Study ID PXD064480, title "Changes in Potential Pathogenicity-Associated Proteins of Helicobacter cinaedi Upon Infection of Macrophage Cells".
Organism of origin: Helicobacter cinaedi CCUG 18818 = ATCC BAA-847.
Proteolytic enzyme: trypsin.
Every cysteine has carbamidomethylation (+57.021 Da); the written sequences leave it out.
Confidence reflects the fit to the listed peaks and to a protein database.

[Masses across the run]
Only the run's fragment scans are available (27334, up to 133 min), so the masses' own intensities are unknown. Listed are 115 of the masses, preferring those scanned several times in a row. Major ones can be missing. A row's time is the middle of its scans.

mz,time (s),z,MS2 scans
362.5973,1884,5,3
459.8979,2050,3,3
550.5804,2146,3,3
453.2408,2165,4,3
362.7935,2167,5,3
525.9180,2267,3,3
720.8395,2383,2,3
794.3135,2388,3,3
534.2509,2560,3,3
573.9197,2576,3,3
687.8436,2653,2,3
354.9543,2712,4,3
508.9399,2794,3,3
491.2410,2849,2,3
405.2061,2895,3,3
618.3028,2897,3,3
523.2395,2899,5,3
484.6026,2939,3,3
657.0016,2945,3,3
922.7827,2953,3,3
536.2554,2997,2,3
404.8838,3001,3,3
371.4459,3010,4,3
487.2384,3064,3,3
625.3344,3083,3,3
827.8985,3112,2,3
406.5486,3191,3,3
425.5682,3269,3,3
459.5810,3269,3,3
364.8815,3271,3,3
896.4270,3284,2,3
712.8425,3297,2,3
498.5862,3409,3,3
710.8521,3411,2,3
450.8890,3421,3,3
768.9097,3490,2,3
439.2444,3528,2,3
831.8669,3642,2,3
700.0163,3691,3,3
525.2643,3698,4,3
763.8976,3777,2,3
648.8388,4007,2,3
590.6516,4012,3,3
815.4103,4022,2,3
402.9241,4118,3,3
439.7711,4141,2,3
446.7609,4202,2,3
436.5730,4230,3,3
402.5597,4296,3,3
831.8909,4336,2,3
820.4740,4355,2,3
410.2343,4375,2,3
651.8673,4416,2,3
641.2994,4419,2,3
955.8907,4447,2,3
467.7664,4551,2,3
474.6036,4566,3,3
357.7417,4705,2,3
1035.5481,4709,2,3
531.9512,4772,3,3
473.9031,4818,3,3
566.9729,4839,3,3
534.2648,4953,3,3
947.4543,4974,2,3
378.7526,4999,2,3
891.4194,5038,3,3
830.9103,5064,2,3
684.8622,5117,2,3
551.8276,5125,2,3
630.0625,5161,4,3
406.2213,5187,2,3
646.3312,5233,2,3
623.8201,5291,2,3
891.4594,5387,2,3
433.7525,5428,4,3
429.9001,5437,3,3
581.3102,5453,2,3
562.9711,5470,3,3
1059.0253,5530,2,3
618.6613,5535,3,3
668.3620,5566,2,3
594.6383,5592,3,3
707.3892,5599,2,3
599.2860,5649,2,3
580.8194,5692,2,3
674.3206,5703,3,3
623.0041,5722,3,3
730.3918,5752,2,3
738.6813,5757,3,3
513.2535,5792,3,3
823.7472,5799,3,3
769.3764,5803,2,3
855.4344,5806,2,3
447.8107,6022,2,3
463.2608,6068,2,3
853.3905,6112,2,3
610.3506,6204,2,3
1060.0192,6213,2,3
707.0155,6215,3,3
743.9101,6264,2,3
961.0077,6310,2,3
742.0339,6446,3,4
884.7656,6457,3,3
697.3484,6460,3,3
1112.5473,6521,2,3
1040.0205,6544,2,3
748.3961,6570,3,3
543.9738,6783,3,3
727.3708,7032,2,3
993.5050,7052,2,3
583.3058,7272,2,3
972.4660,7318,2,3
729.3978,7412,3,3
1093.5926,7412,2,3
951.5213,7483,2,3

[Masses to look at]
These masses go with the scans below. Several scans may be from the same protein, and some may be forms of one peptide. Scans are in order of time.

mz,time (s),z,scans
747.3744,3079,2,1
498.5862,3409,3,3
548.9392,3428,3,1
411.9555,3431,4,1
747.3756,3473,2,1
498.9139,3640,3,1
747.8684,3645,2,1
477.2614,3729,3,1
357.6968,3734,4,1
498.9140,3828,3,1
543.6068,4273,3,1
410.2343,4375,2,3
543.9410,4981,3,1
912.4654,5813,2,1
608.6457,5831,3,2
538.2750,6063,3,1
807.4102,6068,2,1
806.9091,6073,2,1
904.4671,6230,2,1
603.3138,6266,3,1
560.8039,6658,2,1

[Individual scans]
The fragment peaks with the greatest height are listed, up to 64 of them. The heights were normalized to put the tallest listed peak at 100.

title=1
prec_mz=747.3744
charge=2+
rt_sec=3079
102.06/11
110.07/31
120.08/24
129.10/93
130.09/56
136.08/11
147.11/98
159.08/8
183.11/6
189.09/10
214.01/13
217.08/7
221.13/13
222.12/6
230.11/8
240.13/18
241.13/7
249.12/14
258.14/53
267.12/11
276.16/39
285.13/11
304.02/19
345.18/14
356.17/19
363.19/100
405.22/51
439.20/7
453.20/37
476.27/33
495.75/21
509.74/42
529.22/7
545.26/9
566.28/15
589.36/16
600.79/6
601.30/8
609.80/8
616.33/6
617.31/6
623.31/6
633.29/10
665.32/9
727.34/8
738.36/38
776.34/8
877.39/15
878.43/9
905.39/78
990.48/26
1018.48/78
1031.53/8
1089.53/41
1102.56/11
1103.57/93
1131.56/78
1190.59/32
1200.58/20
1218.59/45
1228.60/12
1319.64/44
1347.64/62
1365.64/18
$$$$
Peak identities: y1 at 147.11 | y2 at 276.16 | y3 at 363.19 | y4 at 476.27 | y5 at 589.36 | y7 at 878.43 | y9 at 1089.53 | y9²⁺ at 545.26 | y10²⁺ at 623.31 | b2 at 249.12 | b3 at 405.22 | b5 at 616.33 | b6 at 776.34 | b7 at 905.39 | b7²⁺ at 453.20 | b8 at 1018.48 | b8²⁺ at 509.74 | b9 at 1131.56 | b9²⁺ at 566.28 | b10 at 1218.59 | b10²⁺ at 609.80 | b11 at 1347.64 | y1-H2O at 129.10 | y1-NH3 at 130.09 | y2-H2O at 258.14 | y3-H2O at 345.18 | y10-NH3 at 1228.60 | b10-H2O at 1200.58 | b10-H2O²⁺ at 600.79 | b11-H2O²⁺ at 665.32 | a2 at 221.13 | a7 at 877.39 | a8 at 990.48 | a9 at 1103.57 | a11 at 1319.64 | parent-H2O²⁺ at 738.36 | int SE-CO at 189.09 | int SE at 217.08 | int PNCELL at 727.34 | imm(E) at 102.06 | imm(F) at 120.08 | b10-H2O²⁺+i at 601.30
Plausible peptides:
* FTRPNCELLSEK (0.99)

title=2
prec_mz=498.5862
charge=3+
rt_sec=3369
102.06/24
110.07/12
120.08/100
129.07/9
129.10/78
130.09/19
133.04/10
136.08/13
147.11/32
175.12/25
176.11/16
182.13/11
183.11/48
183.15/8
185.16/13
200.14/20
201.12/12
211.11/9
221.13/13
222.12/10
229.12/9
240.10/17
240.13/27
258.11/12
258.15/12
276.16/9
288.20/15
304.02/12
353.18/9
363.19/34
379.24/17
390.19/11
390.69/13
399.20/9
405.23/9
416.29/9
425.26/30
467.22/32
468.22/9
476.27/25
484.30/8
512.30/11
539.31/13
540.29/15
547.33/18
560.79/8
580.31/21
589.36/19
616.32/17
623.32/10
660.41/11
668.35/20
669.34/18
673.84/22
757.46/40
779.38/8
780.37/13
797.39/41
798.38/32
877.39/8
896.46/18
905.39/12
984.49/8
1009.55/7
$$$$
The same neutral mass as scan 1, in a different charge state, but 5 min later. The peaks in common include scan 1's b3, b5, b7, y1, y2, y3, y4 and y5.
Peak identities: y1 at 147.11 | y2 at 276.16 | y3 at 363.19 | y4 at 476.27 | y5 at 589.36 | y10²⁺ at 623.32 | y11²⁺ at 673.84 | b3 at 405.23 | b5 at 616.32 | b7 at 905.39 | y1-H2O at 129.10 | y1-NH3 at 130.09 | y2-H2O at 258.15 | a2 at 221.13 | imm(E) at 102.06 | imm(F) at 120.08 | imm(C(cam)) at 133.04
Plausible peptides:
* FTRPNCELLSEK (0.99)

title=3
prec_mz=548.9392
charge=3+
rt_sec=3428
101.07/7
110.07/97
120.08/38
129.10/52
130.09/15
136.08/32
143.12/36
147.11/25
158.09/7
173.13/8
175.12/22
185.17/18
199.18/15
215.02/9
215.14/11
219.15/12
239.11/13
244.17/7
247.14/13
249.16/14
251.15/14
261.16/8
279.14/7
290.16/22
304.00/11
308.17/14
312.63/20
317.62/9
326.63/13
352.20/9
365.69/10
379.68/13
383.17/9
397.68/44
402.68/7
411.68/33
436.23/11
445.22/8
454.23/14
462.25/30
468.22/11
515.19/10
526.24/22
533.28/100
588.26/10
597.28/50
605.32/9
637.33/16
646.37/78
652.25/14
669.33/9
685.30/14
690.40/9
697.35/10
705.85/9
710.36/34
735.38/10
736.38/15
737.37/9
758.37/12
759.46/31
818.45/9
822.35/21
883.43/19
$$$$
Peak identities: y1 at 175.12 | y4 at 526.24 | y5 at 597.28 | y6 at 710.36 | y11²⁺ at 669.33 | b3 at 308.17 | b6 at 685.30 | b7 at 822.35 | b7²⁺ at 411.68 | b8²⁺ at 468.22 | y1-NH3 at 158.09 | y4-CH4SO at 462.25 | y5-CH4SO at 533.28 | y6-CH4SO at 646.37 | b3-H2O at 290.16 | b7-H2O²⁺ at 402.68 | a2 at 143.12 | int IHT at 352.20 | int HTM(+15.99)E at 515.19 | imm(H) at 110.07 | imm(F) at 120.08
Plausible peptides:
* GIHTM(+15.99)EHLIAGFM(+15.99)R (0.99)

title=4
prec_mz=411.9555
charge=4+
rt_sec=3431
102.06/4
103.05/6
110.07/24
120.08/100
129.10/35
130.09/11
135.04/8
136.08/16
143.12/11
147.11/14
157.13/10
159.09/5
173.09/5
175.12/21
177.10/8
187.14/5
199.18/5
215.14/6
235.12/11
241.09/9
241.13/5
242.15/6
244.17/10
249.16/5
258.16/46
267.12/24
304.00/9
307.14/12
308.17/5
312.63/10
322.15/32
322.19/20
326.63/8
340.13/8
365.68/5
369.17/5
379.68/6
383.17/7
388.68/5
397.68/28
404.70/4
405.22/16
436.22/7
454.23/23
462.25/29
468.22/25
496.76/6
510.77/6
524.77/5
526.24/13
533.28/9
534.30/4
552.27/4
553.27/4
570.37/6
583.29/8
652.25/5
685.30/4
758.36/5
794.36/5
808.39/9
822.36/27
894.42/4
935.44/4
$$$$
Same neutral mass as scan 3, at another charge and at about the same time. The peaks in common include that scan's b3, b6, b7, b8²⁺, y1 and y4.
Peak identities: y1 at 175.12 | y2 at 322.15 | y3²⁺ at 235.12 | y4 at 526.24 | b3 at 308.17 | b6 at 685.30 | b7 at 822.36 | b8 at 935.44 | b8²⁺ at 468.22 | b9²⁺ at 524.77 | y2-CH4SO at 258.16 | y3-CH4SO at 405.22 | y4-CH4SO at 462.25 | y5-CH4SO at 533.28 | b7-CH4SO at 758.36 | a2 at 143.12 | a7 at 794.36 | int IAG at 242.15 | imm(E) at 102.06 | imm(H) at 110.07 | imm(F) at 120.08
Plausible peptides:
* GIHTM(+15.99)EHLIAGFM(+15.99)R (0.99)

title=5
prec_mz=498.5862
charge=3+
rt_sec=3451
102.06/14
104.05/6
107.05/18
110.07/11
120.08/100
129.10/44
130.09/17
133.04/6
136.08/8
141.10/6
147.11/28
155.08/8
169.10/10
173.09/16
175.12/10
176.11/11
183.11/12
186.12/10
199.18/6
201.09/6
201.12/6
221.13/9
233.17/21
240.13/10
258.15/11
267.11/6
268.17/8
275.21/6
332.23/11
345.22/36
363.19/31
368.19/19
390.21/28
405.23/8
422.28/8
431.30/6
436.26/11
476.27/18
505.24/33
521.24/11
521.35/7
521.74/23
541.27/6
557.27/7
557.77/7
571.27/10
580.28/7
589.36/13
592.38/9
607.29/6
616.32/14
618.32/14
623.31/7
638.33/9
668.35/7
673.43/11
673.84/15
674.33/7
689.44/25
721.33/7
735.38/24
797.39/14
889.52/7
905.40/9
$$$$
Same precursor as scan 2. Recurring here: that scan's b5, b7, y1, y3, y4, y5, y10²⁺ and y11²⁺.
Peak identities: y1 at 147.11 | y3 at 363.19 | y4 at 476.27 | y5 at 589.36 | y10²⁺ at 623.31 | y11²⁺ at 673.84 | b3 at 405.23 | b5 at 616.32 | b7 at 905.40 | y1-H2O at 129.10 | y1-NH3 at 130.09 | y2-H2O at 258.15 | y3-H2O²⁺ at 173.09 | b9-NH3²⁺ at 557.77 | a2 at 221.13 | imm(E) at 102.06 | imm(F) at 120.08 | imm(C(cam)) at 133.04
Plausible peptides:
* FTRPNCELLSEK (0.99)

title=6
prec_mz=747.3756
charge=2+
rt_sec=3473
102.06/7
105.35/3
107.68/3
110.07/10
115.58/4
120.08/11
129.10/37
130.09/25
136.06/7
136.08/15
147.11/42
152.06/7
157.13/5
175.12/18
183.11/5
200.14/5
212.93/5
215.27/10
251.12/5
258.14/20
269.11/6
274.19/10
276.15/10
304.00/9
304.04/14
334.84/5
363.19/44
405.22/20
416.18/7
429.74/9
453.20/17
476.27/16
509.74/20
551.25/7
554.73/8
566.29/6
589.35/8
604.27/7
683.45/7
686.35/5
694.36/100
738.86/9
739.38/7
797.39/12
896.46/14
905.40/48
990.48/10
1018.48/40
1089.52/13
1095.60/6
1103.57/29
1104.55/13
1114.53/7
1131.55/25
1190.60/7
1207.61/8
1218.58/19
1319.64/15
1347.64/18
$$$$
The same neutral mass as scan 2, in a different charge state, but 2 min later. Shared peaks include that scan's b3, b7, y1, y2, y3, y4 and y5.
Peak identities: y1 at 147.11 | y2 at 276.15 | y3 at 363.19 | y4 at 476.27 | y5 at 589.35 | y9 at 1089.52 | b3 at 405.22 | b7 at 905.40 | b7²⁺ at 453.20 | b8 at 1018.48 | b8²⁺ at 509.74 | b9 at 1131.55 | b9²⁺ at 566.29 | b10 at 1218.58 | b11 at 1347.64 | y1-H2O at 129.10 | y1-NH3 at 130.09 | y2-H2O at 258.14 | b9-NH3 at 1114.53 | a8 at 990.48 | a9 at 1103.57 | a10 at 1190.60 | a11 at 1319.64 | parent-NH3²⁺ at 738.86 | imm(E) at 102.06 | imm(F) at 120.08
Plausible peptides:
* FTRPNCELLSEK (0.99)

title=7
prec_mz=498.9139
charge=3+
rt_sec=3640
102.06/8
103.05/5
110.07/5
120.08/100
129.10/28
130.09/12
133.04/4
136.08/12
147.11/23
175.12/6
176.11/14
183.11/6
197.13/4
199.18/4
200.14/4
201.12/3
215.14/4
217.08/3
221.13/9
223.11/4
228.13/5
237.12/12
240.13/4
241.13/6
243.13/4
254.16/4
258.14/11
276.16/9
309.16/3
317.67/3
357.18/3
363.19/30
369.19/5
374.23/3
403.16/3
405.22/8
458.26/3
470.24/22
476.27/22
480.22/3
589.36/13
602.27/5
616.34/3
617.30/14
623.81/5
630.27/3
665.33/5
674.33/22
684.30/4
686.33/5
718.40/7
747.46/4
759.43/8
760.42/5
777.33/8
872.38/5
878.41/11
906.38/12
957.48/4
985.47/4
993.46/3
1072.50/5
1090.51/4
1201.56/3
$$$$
Against scan 2, this peptide measures about 0.98 Da heavier. Shared peaks include that scan's b3, y1, y2, y3, y4 and y5. Shifted by that mass, divided by the ion's charge: scan 2's b5 to 617.30, b7 to 906.38, y10²⁺ to 623.81, y11²⁺ to 674.33.
Peak identities: y1 at 147.11 | y2 at 276.16 | y3 at 363.19 | y4 at 476.27 | y5 at 589.36 | y6 at 718.40 | y8 at 993.46 | y9 at 1090.51 | y10²⁺ at 623.81 | y11²⁺ at 674.33 | b3 at 405.22 | b5 at 617.30 | b5²⁺ at 309.16 | b6 at 777.33 | b7 at 906.38 | y1-H2O at 129.10 | y1-NH3 at 130.09 | y2-H2O at 258.14 | y4-H2O at 458.26 | y9-H2O at 1072.50 | y11-H2O²⁺ at 665.33 | b10-H2O at 1201.56 | a2 at 221.13 | int LS-H2O at 183.11 | int LS at 201.12 | int EL-CO at 215.14 | int SE at 217.08 | int EL at 243.13 | int RP at 254.16 | int RPN(+0.98) at 369.19 | int CEL at 403.16 | int TRPN(+0.98) at 470.24 | imm(E) at 102.06 | imm(F) at 120.08 | imm(C(cam)) at 133.04
Plausible peptides:
* FTRPN(+0.98)CELLSEK (0.99)

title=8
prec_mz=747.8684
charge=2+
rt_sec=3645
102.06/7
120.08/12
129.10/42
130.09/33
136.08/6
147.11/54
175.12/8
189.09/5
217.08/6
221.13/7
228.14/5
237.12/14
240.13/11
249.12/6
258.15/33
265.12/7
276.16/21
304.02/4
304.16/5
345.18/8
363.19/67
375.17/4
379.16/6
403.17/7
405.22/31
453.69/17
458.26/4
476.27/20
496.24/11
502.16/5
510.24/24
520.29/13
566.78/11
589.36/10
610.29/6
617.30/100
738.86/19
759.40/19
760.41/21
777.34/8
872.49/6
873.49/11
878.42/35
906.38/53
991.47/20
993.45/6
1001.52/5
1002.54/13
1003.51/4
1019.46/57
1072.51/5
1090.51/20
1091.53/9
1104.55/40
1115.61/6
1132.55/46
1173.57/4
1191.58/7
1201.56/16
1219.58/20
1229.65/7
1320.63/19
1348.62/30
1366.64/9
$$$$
The same neutral mass as scan 7, at another charge and at about the same time. Recurring here: that scan's b7, y1, y2, y3, y4, y5, y8 and y9.
Peak identities: y1 at 147.11 | y2 at 276.16 | y3 at 363.19 | y4 at 476.27 | y5 at 589.36 | y7 at 878.42 | y8 at 993.45 | y9 at 1090.51 | b2 at 249.12 | b3 at 405.22 | b5 at 617.30 | b6 at 777.34 | b7 at 906.38 | b7²⁺ at 453.69 | b8 at 1019.46 | b8²⁺ at 510.24 | b9 at 1132.55 | b9²⁺ at 566.78 | b10 at 1219.58 | b10²⁺ at 610.29 | b11 at 1348.62 | y1-H2O at 129.10 | y1-NH3 at 130.09 | y2-H2O at 258.15 | y3-H2O at 345.18 | y4-H2O at 458.26 | b10-H2O at 1201.56 | a2 at 221.13 | a8 at 991.47 | a9 at 1104.55 | a10 at 1191.58 | a11 at 1320.63 | parent-H2O²⁺ at 738.86 | int SE-CO at 189.09 | int SE at 217.08 | int CEL at 403.17 | int PN(+0.98)CE at 502.16 | imm(E) at 102.06 | imm(F) at 120.08
Plausible peptides:
* FTRPN(+0.98)CELLSEK (0.99)

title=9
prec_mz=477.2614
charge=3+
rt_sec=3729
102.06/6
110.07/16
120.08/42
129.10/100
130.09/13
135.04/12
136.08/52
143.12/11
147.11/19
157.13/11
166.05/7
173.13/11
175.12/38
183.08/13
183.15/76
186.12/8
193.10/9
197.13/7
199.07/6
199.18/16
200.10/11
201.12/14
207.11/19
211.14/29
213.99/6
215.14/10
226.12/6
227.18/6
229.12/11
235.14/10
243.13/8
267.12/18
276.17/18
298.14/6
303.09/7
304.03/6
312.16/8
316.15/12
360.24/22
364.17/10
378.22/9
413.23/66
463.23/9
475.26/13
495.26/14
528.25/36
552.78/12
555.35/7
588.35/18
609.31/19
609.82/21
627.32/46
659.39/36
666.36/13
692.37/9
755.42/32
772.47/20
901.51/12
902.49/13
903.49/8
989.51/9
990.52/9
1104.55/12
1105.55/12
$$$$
Peak identities: y1 at 175.12 | y2 at 276.17 | y3 at 413.23 | y3²⁺ at 207.11 | y4 at 528.25 | y5 at 627.32 | y6 at 755.42 | y6²⁺ at 378.22 | y7 at 902.49 | y8 at 989.51 | y8²⁺ at 495.26 | y9 at 1104.55 | y9²⁺ at 552.78 | y10²⁺ at 609.31 | b2 at 211.14 | a2 at 183.15 | int LL-CO at 199.18 | int LD-CO at 201.12 | int LL at 227.18 | int LD at 229.12 | int LDS-H2O at 298.14 | int LDS at 316.15 | imm(H) at 110.07 | imm(F) at 120.08 | y10²⁺+i at 609.82 | y8+i at 990.52 | y9+i at 1105.55
Plausible peptides:
* PLLDSFKVDHTR picked at isotope +2 (0.99)

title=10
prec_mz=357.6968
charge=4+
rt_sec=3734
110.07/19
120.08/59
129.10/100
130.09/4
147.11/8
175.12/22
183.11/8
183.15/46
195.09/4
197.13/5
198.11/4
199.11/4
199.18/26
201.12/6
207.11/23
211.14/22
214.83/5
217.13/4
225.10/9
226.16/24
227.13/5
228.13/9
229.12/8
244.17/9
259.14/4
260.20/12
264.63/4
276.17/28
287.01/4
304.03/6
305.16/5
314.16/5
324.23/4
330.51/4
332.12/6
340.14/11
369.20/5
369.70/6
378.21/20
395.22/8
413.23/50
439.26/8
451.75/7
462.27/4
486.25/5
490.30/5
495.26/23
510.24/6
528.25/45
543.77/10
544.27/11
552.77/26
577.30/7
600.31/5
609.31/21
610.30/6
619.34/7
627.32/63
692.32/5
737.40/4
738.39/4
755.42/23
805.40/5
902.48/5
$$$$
Peak identities: y1 at 175.12 | y2 at 276.17 | y3 at 413.23 | y3²⁺ at 207.11 | y4 at 528.25 | y4²⁺ at 264.63 | y5 at 627.32 | y5²⁺ at 314.16 | y6 at 755.42 | y6²⁺ at 378.21 | y7 at 902.48 | y7²⁺ at 451.75 | y8²⁺ at 495.26 | y8³⁺ at 330.51 | y9²⁺ at 552.77 | y10²⁺ at 609.31 | b2 at 211.14 | b3 at 324.23 | b4 at 439.26 | y2-NH3 at 259.14 | y3-H2O at 395.22 | y3-H2O²⁺ at 198.11 | y4-H2O at 510.24 | y5-NH3 at 610.30 | y5-H2O²⁺ at 305.16 | y6-H2O at 737.40 | y6-NH3 at 738.39 | y6-H2O²⁺ at 369.20 | y6-NH3²⁺ at 369.70 | y8-H2O²⁺ at 486.25 | y9-H2O²⁺ at 543.77 | y9-NH3²⁺ at 544.27 | y10-H2O²⁺ at 600.31 | a2 at 183.15 | int LD-CO at 201.12 | int LD at 229.12 | int SFKV at 462.27 | imm(H) at 110.07 | imm(F) at 120.08
Plausible peptides:
* PLLDSFKVDHTR (0.99)

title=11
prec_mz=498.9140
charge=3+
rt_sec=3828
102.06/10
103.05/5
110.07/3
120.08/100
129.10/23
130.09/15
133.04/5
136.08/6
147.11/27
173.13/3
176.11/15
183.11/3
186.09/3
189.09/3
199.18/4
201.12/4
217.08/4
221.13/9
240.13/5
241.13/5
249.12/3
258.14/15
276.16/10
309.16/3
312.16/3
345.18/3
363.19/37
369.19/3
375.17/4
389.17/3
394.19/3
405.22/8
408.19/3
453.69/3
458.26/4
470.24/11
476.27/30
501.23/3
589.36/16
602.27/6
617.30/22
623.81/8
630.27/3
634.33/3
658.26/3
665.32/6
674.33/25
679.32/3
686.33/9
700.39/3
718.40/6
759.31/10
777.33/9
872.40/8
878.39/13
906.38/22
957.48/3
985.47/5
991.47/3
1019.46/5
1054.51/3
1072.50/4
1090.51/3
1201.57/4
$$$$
Same precursor as scan 7, but 3 min later. Shared peaks include scan 7's y2, y3, y4, y5, y6, y9, y10²⁺ and y11²⁺.
Peak identities: y1 at 147.11 | y2 at 276.16 | y3 at 363.19 | y4 at 476.27 | y5 at 589.36 | y6 at 718.40 | y9 at 1090.51 | y10²⁺ at 623.81 | y11²⁺ at 674.33 | b2 at 249.12 | b3 at 405.22 | b5 at 617.30 | b5²⁺ at 309.16 | b6 at 777.33 | b6²⁺ at 389.17 | b7 at 906.38 | b7²⁺ at 453.69 | b8 at 1019.46 | y1-H2O at 129.10 | y1-NH3 at 130.09 | y2-H2O at 258.14 | y3-H2O at 345.18 | y4-H2O at 458.26 | y6-H2O at 700.39 | y9-H2O at 1072.50 | y11-H2O²⁺ at 665.32 | b8-H2O²⁺ at 501.23 | b10-H2O at 1201.57 | a2 at 221.13 | a7 at 878.39 | a8 at 991.47 | int LS-CO at 173.13 | int LS-H2O at 183.11 | int LS at 201.12 | int RPN(+0.98) at 369.19 | int TRPN(+0.98) at 470.24 | imm(E) at 102.06 | imm(F) at 120.08 | imm(C(cam)) at 133.04
Plausible peptides:
* FTRPN(+0.98)CELLSEK (0.98)

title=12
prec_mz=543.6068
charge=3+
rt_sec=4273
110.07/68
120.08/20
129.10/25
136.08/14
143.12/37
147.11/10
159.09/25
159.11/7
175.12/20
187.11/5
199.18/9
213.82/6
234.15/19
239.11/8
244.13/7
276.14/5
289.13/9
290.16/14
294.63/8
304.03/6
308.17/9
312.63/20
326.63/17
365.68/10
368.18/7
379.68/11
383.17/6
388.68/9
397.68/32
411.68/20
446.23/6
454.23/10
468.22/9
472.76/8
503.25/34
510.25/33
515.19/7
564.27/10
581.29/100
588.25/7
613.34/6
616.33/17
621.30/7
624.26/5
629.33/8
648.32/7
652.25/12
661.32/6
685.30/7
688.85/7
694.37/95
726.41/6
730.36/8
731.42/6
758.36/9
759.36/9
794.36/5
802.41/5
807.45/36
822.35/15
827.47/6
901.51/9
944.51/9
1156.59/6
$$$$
Compared with scan 4, this peptide measures about 15.99 Da lighter. The peaks in common include scan 4's b3, b6, b7, b8²⁺ and y1. Moved by the same mass: scan 4's y4 to 510.25.
Peak identities: y1 at 175.12 | y4 at 510.25 | y5 at 581.29 | y6 at 694.37 | y7 at 807.45 | y8 at 944.51 | y8²⁺ at 472.76 | y11²⁺ at 661.32 | b3 at 308.17 | b6 at 685.30 | b7 at 822.35 | b7²⁺ at 411.68 | b8²⁺ at 468.22 | y2-NH3 at 289.13 | y5-NH3 at 564.27 | y10-CH4SO at 1156.59 | b3-H2O at 290.16 | b6-CH4SO at 621.30 | b7-CH4SO at 758.36 | a2 at 143.12 | a7 at 794.36 | int HT at 239.11 | int AGF at 276.14 | int HTM(+15.99)E at 515.19 | imm(H) at 110.07 | imm(F) at 120.08
Plausible peptides:
* GIHTM(+15.99)EHLIAGFMR (0.99)
Probable co-eluting peptide: KVQEAGITWIGPDSK, charge 3, m/z 543.63; its peaks: y1 at 147.11 | y2 at 234.15 | y4 at 446.23 | y5 at 503.25 | y6 at 616.33 | b7 at 726.41 | y7 at 802.41 | b8 at 827.47

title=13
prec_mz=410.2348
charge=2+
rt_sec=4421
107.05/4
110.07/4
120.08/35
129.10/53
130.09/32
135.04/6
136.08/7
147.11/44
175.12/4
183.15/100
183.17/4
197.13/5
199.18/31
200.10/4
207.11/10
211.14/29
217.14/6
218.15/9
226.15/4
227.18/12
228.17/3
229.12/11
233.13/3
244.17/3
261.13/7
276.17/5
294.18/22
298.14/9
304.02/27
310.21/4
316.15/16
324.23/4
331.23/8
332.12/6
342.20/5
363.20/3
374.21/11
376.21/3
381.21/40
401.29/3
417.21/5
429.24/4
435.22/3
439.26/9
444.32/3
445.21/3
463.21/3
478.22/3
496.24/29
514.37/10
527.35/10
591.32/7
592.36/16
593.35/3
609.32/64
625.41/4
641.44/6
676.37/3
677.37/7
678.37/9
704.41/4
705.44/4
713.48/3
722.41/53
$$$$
Compared with scan 10, the neutral mass is about 608.30 Da lighter. The peaks in common include that scan's b2, b3 and b4. Moved by the same mass: that scan's y6 to 147.11 (y1 here), y7 to 294.18 (y2 here).
Peak identities: y1 at 147.11 | y2 at 294.18 | y3 at 381.21 | y4 at 496.24 | y5 at 609.32 | y6 at 722.41 | b2 at 211.14 | b3 at 324.23 | b4 at 439.26 | y1-H2O at 129.10 | y1-NH3 at 130.09 | y2-H2O at 276.17 | y3-H2O at 363.20 | a2 at 183.15 | int LL-CO at 199.18 | int LL at 227.18 | int LD at 229.12 | int LDS-H2O at 298.14 | int LDS at 316.15 | int LLD at 342.20 | int LLDS at 429.24 | imm(F) at 120.08
Plausible peptides:
* PLLDSFK (0.99)

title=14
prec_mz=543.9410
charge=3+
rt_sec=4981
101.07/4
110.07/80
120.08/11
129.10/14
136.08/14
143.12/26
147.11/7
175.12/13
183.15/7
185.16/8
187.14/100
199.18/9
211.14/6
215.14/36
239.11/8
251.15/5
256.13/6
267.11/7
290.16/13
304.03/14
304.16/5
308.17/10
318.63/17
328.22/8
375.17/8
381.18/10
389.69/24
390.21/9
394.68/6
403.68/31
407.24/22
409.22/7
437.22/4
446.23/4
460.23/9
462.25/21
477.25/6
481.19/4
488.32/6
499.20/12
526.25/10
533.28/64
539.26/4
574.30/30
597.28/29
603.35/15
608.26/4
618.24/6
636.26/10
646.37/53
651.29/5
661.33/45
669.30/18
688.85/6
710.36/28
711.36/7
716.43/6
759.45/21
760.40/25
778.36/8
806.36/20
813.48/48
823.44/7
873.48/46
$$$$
Peak identities: y1 at 175.12 | y4 at 526.25 | y5 at 597.28 | y6 at 710.36 | y7 at 823.44 | y11²⁺ at 661.33 | b3 at 308.17 | b4 at 409.22 | b6 at 669.30 | b7 at 806.36 | b7²⁺ at 403.68 | b8²⁺ at 460.23 | y4-CH4SO at 462.25 | y5-CH4SO at 533.28 | y6-CH4SO at 646.37 | b3-H2O at 290.16 | b6-H2O at 651.29 | b7-H2O²⁺ at 394.68 | a2 at 143.12 | a7 at 778.36 | int HTME at 499.20 | imm(H) at 110.07 | imm(F) at 120.08
Plausible peptides:
* GIHTMEHLIAGFM(+15.99)R picked at isotope +1 (0.99)

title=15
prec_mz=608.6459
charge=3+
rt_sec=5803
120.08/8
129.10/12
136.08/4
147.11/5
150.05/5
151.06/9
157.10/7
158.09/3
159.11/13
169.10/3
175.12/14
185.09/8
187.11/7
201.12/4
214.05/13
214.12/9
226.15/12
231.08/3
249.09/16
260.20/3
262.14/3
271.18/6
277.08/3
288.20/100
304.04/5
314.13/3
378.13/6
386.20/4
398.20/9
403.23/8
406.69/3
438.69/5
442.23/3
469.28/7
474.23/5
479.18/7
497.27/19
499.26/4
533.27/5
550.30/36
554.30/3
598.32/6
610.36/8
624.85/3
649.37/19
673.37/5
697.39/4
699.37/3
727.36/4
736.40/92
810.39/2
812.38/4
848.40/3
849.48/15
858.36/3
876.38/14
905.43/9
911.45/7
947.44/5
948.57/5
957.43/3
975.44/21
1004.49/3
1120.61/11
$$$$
Peak identities: y1 at 175.12 | y2 at 288.20 | y3 at 403.23 | y4 at 550.30 | y5 at 649.37 | y6 at 736.40 | y7 at 849.48 | y10 at 1120.61 | y11²⁺ at 624.85 | y12²⁺ at 673.37 | b2 at 249.09 | b3 at 378.13 | b4 at 479.18 | b8 at 876.38 | b8²⁺ at 438.69 | b9 at 975.44 | y1-NH3 at 158.09 | y2-NH3 at 271.18 | y3-NH3 at 386.20 | y4-NH3 at 533.27 | b2-CH4SO at 185.09 | b2-H2O at 231.08 | b3-CH4SO at 314.13 | b8-CH4SO at 812.38 | b8-H2O at 858.36 | b9-CH4SO at 911.45 | b9-H2O at 957.43 | int SV-CO at 159.11 | int SV-H2O at 169.10 | int SV at 187.11 | int IS at 201.12 | int PK at 226.15 | int M(+15.99)E at 277.08 | int PKGD at 398.20 | int PKGDV at 497.27 | imm(F) at 120.08
Plausible peptides:
* TM(+15.99)ETPKGDVISVFDLR (0.99)

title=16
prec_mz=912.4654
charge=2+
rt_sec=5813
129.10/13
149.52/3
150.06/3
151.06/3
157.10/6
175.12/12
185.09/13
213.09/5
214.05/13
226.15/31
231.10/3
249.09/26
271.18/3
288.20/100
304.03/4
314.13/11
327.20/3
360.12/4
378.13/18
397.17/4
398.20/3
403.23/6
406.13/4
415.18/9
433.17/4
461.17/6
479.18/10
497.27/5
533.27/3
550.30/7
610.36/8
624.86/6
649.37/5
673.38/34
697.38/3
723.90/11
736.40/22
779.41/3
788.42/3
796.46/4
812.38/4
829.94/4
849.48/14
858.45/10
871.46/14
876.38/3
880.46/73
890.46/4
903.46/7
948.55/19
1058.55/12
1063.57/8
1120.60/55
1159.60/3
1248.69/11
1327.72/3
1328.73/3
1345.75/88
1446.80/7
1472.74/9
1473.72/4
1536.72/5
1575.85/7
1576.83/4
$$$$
The same neutral mass as scan 15, at another charge and at about the same time. Shared peaks include that scan's y3, y4, y5, y6, y7, y10, y11²⁺ and y12²⁺.
Peak identities: y1 at 175.12 | y2 at 288.20 | y3 at 403.23 | y4 at 550.30 | y5 at 649.37 | y6 at 736.40 | y7 at 849.48 | y8 at 948.55 | y9 at 1063.57 | y10 at 1120.60 | y11 at 1248.69 | y11²⁺ at 624.86 | y12 at 1345.75 | y12²⁺ at 673.38 | y13 at 1446.80 | y13²⁺ at 723.90 | y14 at 1575.85 | y14²⁺ at 788.42 | b2 at 249.09 | b3 at 378.13 | b4 at 479.18 | b8 at 876.38 | b14 at 1536.72 | y2-NH3 at 271.18 | y4-NH3 at 533.27 | y12-NH3 at 1328.73 | y14-H2O²⁺ at 779.41 | b2-CH4SO at 185.09 | b3-CH4SO at 314.13 | b3-H2O at 360.12 | b4-CH4SO at 415.18 | b4-H2O at 461.17 | b8-CH4SO at 812.38 | parent-CH4SO²⁺ at 880.46 | parent-H2O²⁺ at 903.46 | int ET-H2O at 213.09 | int PK at 226.15 | int ET at 231.10 | int TPK at 327.20 | int PKGD at 398.20 | int PKGDV at 497.27 | int PKGDVI at 610.36
Plausible peptides:
* TM(+15.99)ETPKGDVISVFDLR (0.99)

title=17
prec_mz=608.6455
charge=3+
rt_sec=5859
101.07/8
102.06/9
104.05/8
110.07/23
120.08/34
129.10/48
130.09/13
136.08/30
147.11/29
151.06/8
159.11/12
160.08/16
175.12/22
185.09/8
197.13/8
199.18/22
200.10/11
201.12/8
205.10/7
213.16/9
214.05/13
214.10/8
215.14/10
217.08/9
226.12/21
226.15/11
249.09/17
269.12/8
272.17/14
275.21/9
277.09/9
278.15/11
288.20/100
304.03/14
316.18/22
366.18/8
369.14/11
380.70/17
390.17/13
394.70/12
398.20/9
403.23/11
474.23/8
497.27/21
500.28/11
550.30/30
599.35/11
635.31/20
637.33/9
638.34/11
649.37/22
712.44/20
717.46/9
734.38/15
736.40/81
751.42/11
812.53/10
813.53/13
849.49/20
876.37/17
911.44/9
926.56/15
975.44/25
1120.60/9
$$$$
Same precursor as scan 15. The peaks in common include scan 15's y1, y2, y3, y4, y5, y6, y7 and y10.
Peak identities: y1 at 175.12 | y2 at 288.20 | y3 at 403.23 | y4 at 550.30 | y5 at 649.37 | y6 at 736.40 | y7 at 849.49 | y10 at 1120.60 | b2 at 249.09 | b9 at 975.44 | y5-H2O²⁺ at 316.18 | b2-CH4SO at 185.09 | b9-CH4SO at 911.44 | int PKGD at 398.20 | int PKGDV at 497.27 | imm(E) at 102.06 | imm(M) at 104.05 | imm(F) at 120.08
Plausible peptides:
* TM(+15.99)ETPKGDVISVFDLR (0.99)

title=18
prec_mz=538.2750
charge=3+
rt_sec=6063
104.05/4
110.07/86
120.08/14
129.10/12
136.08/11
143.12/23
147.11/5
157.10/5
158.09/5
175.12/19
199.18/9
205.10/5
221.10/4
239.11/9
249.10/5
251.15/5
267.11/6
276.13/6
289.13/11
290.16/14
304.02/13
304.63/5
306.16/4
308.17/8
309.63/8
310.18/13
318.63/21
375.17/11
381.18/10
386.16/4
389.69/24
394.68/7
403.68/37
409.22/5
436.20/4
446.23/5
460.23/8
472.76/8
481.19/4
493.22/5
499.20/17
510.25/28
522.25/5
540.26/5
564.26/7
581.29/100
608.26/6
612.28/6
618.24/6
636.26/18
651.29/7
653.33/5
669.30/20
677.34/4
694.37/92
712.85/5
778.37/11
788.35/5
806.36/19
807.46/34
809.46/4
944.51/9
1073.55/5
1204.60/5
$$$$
Against scan 12, the neutral mass is about 16.00 Da lighter. Recurring here: that scan's b3, y1, y4, y5, y6, y8 and y8²⁺. Shifted by that mass, divided by the ion's charge: that scan's b6 to 669.30, b7 to 806.36, b7²⁺ to 403.68, b8²⁺ to 460.23, y11²⁺ to 653.33.
Peak identities: y1 at 175.12 | y2 at 306.16 | y4 at 510.25 | y5 at 581.29 | y6 at 694.37 | y8 at 944.51 | y8²⁺ at 472.76 | y9 at 1073.55 | y10 at 1204.60 | y11²⁺ at 653.33 | b3 at 308.17 | b4 at 409.22 | b5 at 540.26 | b6 at 669.30 | b7 at 806.36 | b7²⁺ at 403.68 | b8²⁺ at 460.23 | y1-NH3 at 158.09 | y2-NH3 at 289.13 | y3-NH3 at 436.20 | y4-NH3 at 493.22 | y5-NH3 at 564.26 | y6-NH3 at 677.34 | y12-H2O²⁺ at 712.85 | b3-H2O at 290.16 | b5-H2O at 522.25 | b6-H2O at 651.29 | b7-H2O at 788.35 | b7-H2O²⁺ at 394.68 | a2 at 143.12 | int HT-H2O at 221.10 | int HT at 239.11 | int EH-H2O at 249.10 | int IH at 251.15 | int EH at 267.11 | int AGF at 276.13 | int HTME at 499.20 | imm(M) at 104.05 | imm(H) at 110.07 | imm(F) at 120.08
Plausible peptides:
* GIHTMEHLIAGFMR (0.99)

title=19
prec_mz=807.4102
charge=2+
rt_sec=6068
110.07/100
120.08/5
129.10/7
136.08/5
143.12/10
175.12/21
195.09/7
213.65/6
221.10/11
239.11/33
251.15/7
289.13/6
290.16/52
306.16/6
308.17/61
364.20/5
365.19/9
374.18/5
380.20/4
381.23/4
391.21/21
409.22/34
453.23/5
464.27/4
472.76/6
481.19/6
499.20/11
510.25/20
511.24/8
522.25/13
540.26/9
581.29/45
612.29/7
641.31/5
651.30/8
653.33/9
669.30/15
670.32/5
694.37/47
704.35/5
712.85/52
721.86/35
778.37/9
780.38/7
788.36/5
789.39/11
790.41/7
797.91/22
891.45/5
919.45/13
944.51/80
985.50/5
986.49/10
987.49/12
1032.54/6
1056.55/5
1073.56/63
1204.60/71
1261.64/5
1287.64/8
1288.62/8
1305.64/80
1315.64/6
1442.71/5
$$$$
Peak identities: y1 at 175.12 | y2 at 306.16 | y3 at 453.23 | y4 at 510.25 | y5 at 581.29 | y6 at 694.37 | y8 at 944.51 | y8²⁺ at 472.76 | y9 at 1073.56 | y10 at 1204.60 | y11 at 1305.64 | y11²⁺ at 653.33 | y12 at 1442.71 | y12²⁺ at 721.86 | b3 at 308.17 | b4 at 409.22 | b5 at 540.26 | b6 at 669.30 | b8 at 919.45 | y2-NH3 at 289.13 | y11-H2O at 1287.64 | y11-NH3 at 1288.62 | y12-H2O²⁺ at 712.85 | b3-H2O at 290.16 | b4-H2O at 391.21 | b5-H2O at 522.25 | b6-H2O at 651.30 | b7-H2O at 788.36 | a2 at 143.12 | a4 at 381.23 | a6 at 641.31 | a8 at 891.45 | parent-H2O²⁺ at 797.91 | int HT-H2O at 221.10 | int HT at 239.11 | int IH at 251.15 | int EHL at 380.20 | int HTME at 499.20 | imm(H) at 110.07 | imm(F) at 120.08
Plausible peptides:
* GIHTMEHLIAGFMR picked at isotope +1 (0.99)

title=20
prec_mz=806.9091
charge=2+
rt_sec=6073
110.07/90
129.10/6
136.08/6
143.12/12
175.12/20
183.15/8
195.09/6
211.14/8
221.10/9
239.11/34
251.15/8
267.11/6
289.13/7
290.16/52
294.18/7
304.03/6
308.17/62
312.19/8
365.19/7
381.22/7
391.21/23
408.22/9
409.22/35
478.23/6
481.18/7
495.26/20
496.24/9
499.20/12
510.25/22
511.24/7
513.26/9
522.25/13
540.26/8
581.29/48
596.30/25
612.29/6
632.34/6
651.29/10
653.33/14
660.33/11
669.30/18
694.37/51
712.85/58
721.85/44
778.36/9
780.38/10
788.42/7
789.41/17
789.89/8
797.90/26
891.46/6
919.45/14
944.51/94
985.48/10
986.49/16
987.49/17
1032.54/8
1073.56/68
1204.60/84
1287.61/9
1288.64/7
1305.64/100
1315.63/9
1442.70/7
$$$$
The same neutral mass as scan 18, in a different charge state and at about the same time. Shared peaks include scan 18's y1, y4, y5, y6, y8, y9, y10 and y11²⁺.
Peak identities: y1 at 175.12 | y4 at 510.25 | y5 at 581.29 | y6 at 694.37 | y8 at 944.51 | y9 at 1073.56 | y10 at 1204.60 | y11 at 1305.64 | y11²⁺ at 653.33 | y12 at 1442.70 | y12²⁺ at 721.85 | b3 at 308.17 | b4 at 409.22 | b5 at 540.26 | b6 at 669.30 | b8 at 919.45 | b9 at 1032.54 | y2-NH3 at 289.13 | y12-H2O²⁺ at 712.85 | b3-H2O at 290.16 | b4-H2O at 391.21 | b5-H2O at 522.25 | b6-H2O at 651.29 | a2 at 143.12 | a8 at 891.46 | parent-H2O²⁺ at 797.90 | int HT-H2O at 221.10 | int HT at 239.11 | int IH at 251.15 | int EH at 267.11 | int HTME at 499.20 | imm(H) at 110.07
Plausible peptides:
* GIHTMEHLIAGFMR (0.99)

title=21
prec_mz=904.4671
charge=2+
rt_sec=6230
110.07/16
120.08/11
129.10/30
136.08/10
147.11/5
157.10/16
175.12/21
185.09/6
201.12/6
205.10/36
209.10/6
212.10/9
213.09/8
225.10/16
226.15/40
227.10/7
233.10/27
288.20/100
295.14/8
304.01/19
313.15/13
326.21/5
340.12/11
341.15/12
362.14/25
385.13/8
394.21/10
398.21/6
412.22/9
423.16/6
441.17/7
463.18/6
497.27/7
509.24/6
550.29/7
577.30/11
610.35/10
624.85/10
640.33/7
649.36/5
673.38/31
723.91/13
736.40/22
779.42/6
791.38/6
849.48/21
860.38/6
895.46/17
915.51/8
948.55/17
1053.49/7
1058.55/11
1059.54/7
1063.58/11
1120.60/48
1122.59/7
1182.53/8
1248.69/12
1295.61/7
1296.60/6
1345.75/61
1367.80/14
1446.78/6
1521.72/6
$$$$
Against scan 17, the neutral mass is about 16.00 Da lighter. The peaks in common include that scan's y1, y2, y4, y5, y6, y7 and y10. Shifted by that mass: scan 17's b2 to 233.10.
Peak identities: y1 at 175.12 | y2 at 288.20 | y4 at 550.29 | y5 at 649.36 | y6 at 736.40 | y7 at 849.48 | y8 at 948.55 | y9 at 1063.58 | y10 at 1120.60 | y11 at 1248.69 | y11²⁺ at 624.85 | y12 at 1345.75 | y12²⁺ at 673.38 | y13 at 1446.78 | y13²⁺ at 723.91 | b2 at 233.10 | b3 at 362.14 | b4 at 463.18 | b8 at 860.38 | y14-H2O²⁺ at 779.42 | a2 at 205.10 | parent-H2O²⁺ at 895.46 | int IS at 201.12 | int PK at 226.15 | int PKGDV at 497.27 | int PKGDVI at 610.35 | imm(F) at 120.08
Plausible peptides:
* TMETPKGDVISVFDLR (0.99)

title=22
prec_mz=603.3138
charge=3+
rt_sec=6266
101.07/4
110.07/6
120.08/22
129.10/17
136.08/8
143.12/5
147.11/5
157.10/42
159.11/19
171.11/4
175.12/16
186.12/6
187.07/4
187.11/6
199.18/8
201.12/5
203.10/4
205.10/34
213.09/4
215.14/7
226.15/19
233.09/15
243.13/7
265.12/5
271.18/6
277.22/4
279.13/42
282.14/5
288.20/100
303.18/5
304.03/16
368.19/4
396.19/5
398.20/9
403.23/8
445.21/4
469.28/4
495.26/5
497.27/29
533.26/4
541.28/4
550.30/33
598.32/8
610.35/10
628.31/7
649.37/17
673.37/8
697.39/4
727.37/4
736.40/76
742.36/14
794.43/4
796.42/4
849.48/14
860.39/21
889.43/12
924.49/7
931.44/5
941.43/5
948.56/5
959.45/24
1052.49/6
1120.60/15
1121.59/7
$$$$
The same neutral mass as scan 21, in a different charge state. The peaks in common include scan 21's y2, y4, y5, y6, y7, y8, y10 and y12²⁺.
Peak identities: y1 at 175.12 | y2 at 288.20 | y3 at 403.23 | y4 at 550.30 | y5 at 649.37 | y6 at 736.40 | y7 at 849.48 | y8 at 948.56 | y10 at 1120.60 | y12²⁺ at 673.37 | b2 at 233.09 | b8 at 860.39 | b9 at 959.45 | y2-NH3 at 271.18 | b9-H2O at 941.43 | a2 at 205.10 | int SV-CO at 159.11 | int KG at 186.12 | int SV at 187.11 | int IS at 201.12 | int PK at 226.15 | int PKGD at 398.20 | int PKGDV at 497.27 | int PKGDVI at 610.35 | imm(F) at 120.08
Plausible peptides:
* TMETPKGDVISVFDLR (0.99)
Probable co-eluting peptide: EGLNVLEYFNSTHGAR, charge 3, m/z 602.96; its peaks: b2 at 187.07 | y3 at 303.18 | y5 at 541.28 | y6 at 628.31 | y7 at 742.36 | y8 at 889.43 | y9 at 1052.49

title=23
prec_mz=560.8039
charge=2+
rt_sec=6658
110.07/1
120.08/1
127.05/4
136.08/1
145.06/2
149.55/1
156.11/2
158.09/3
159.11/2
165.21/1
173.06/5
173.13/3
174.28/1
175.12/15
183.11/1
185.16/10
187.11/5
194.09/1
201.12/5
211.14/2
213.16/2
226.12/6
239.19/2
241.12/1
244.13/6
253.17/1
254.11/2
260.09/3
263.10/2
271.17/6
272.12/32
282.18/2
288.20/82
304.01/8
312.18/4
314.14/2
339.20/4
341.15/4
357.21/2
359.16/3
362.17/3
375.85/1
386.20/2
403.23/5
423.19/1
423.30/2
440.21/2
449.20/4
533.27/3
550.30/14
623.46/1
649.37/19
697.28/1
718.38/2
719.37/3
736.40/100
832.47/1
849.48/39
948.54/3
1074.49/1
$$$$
Against scan 22, this peptide measures about 687.33 Da lighter. Shared peaks include scan 22's y1, y2, y3, y4, y5, y6 and y7. Shifted by that mass: that scan's b8 to 173.06 (b2 here), b9 to 272.12 (b3 here).
Peak identities: y1 at 175.12 | y2 at 288.20 | y3 at 403.23 | y4 at 550.30 | y5 at 649.37 | y6 at 736.40 | y7 at 849.48 | b2 at 173.06 | b3 at 272.12 | y1-NH3 at 158.09 | y2-NH3 at 271.17 | y3-NH3 at 386.20 | y4-NH3 at 533.27 | y6-NH3 at 719.37 | b3-H2O at 254.11 | a2 at 145.06 | a3 at 244.13 | int SV-CO at 159.11 | int IS-CO at 173.13 | int IS-H2O at 183.11 | int VI-CO at 185.16 | int SV at 187.11 | int IS at 201.12 | int VI at 213.16 | int FD at 263.10 | int VFD at 362.17 | int SVFD at 449.20 | imm(F) at 120.08
Plausible peptides:
* GDVISVFDLR (0.99)

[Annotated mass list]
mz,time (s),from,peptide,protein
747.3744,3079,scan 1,FTRPNCELLSEK,ygaG
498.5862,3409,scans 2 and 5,FTRPNCELLSEK,ygaG
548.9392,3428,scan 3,GIHTM(+15.99)EHLIAGFM(+15.99)R,ygaG
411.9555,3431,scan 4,GIHTM(+15.99)EHLIAGFM(+15.99)R,ygaG
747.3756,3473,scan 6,FTRPNCELLSEK,ygaG
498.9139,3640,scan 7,FTRPN(+0.98)CELLSEK,ygaG
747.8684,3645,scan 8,FTRPN(+0.98)CELLSEK,ygaG
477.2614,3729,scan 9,PLLDSFKVDHTR picked at isotope +2,ygaG
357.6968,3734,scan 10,PLLDSFKVDHTR,ygaG
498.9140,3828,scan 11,FTRPN(+0.98)CELLSEK,ygaG
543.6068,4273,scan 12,GIHTM(+15.99)EHLIAGFMR,ygaG
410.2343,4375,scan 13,PLLDSFK,ygaG
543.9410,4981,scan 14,GIHTMEHLIAGFM(+15.99)R picked at isotope +1,ygaG
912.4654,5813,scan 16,TM(+15.99)ETPKGDVISVFDLR,ygaG
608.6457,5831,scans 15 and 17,TM(+15.99)ETPKGDVISVFDLR,ygaG
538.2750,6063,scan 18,GIHTMEHLIAGFMR,ygaG
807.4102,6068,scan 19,GIHTMEHLIAGFMR picked at isotope +1,ygaG
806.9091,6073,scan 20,GIHTMEHLIAGFMR,ygaG
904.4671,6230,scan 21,TMETPKGDVISVFDLR,ygaG
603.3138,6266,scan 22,TMETPKGDVISVFDLR,ygaG
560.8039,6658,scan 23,GDVISVFDLR,ygaG

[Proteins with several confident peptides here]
- Scans 1, 2, 3, 4, 5, 6, 7, 8, 9, 10, 11, 12, 13, 14, 15, 16, 17, 18, 19, 20, 21, 22 and 23: 6 peptides of S-ribosylhomocysteine lyase (ygaG, A0AAI8QHG8). These scans cover residues 2-13 and 24-65 of its 165 residues.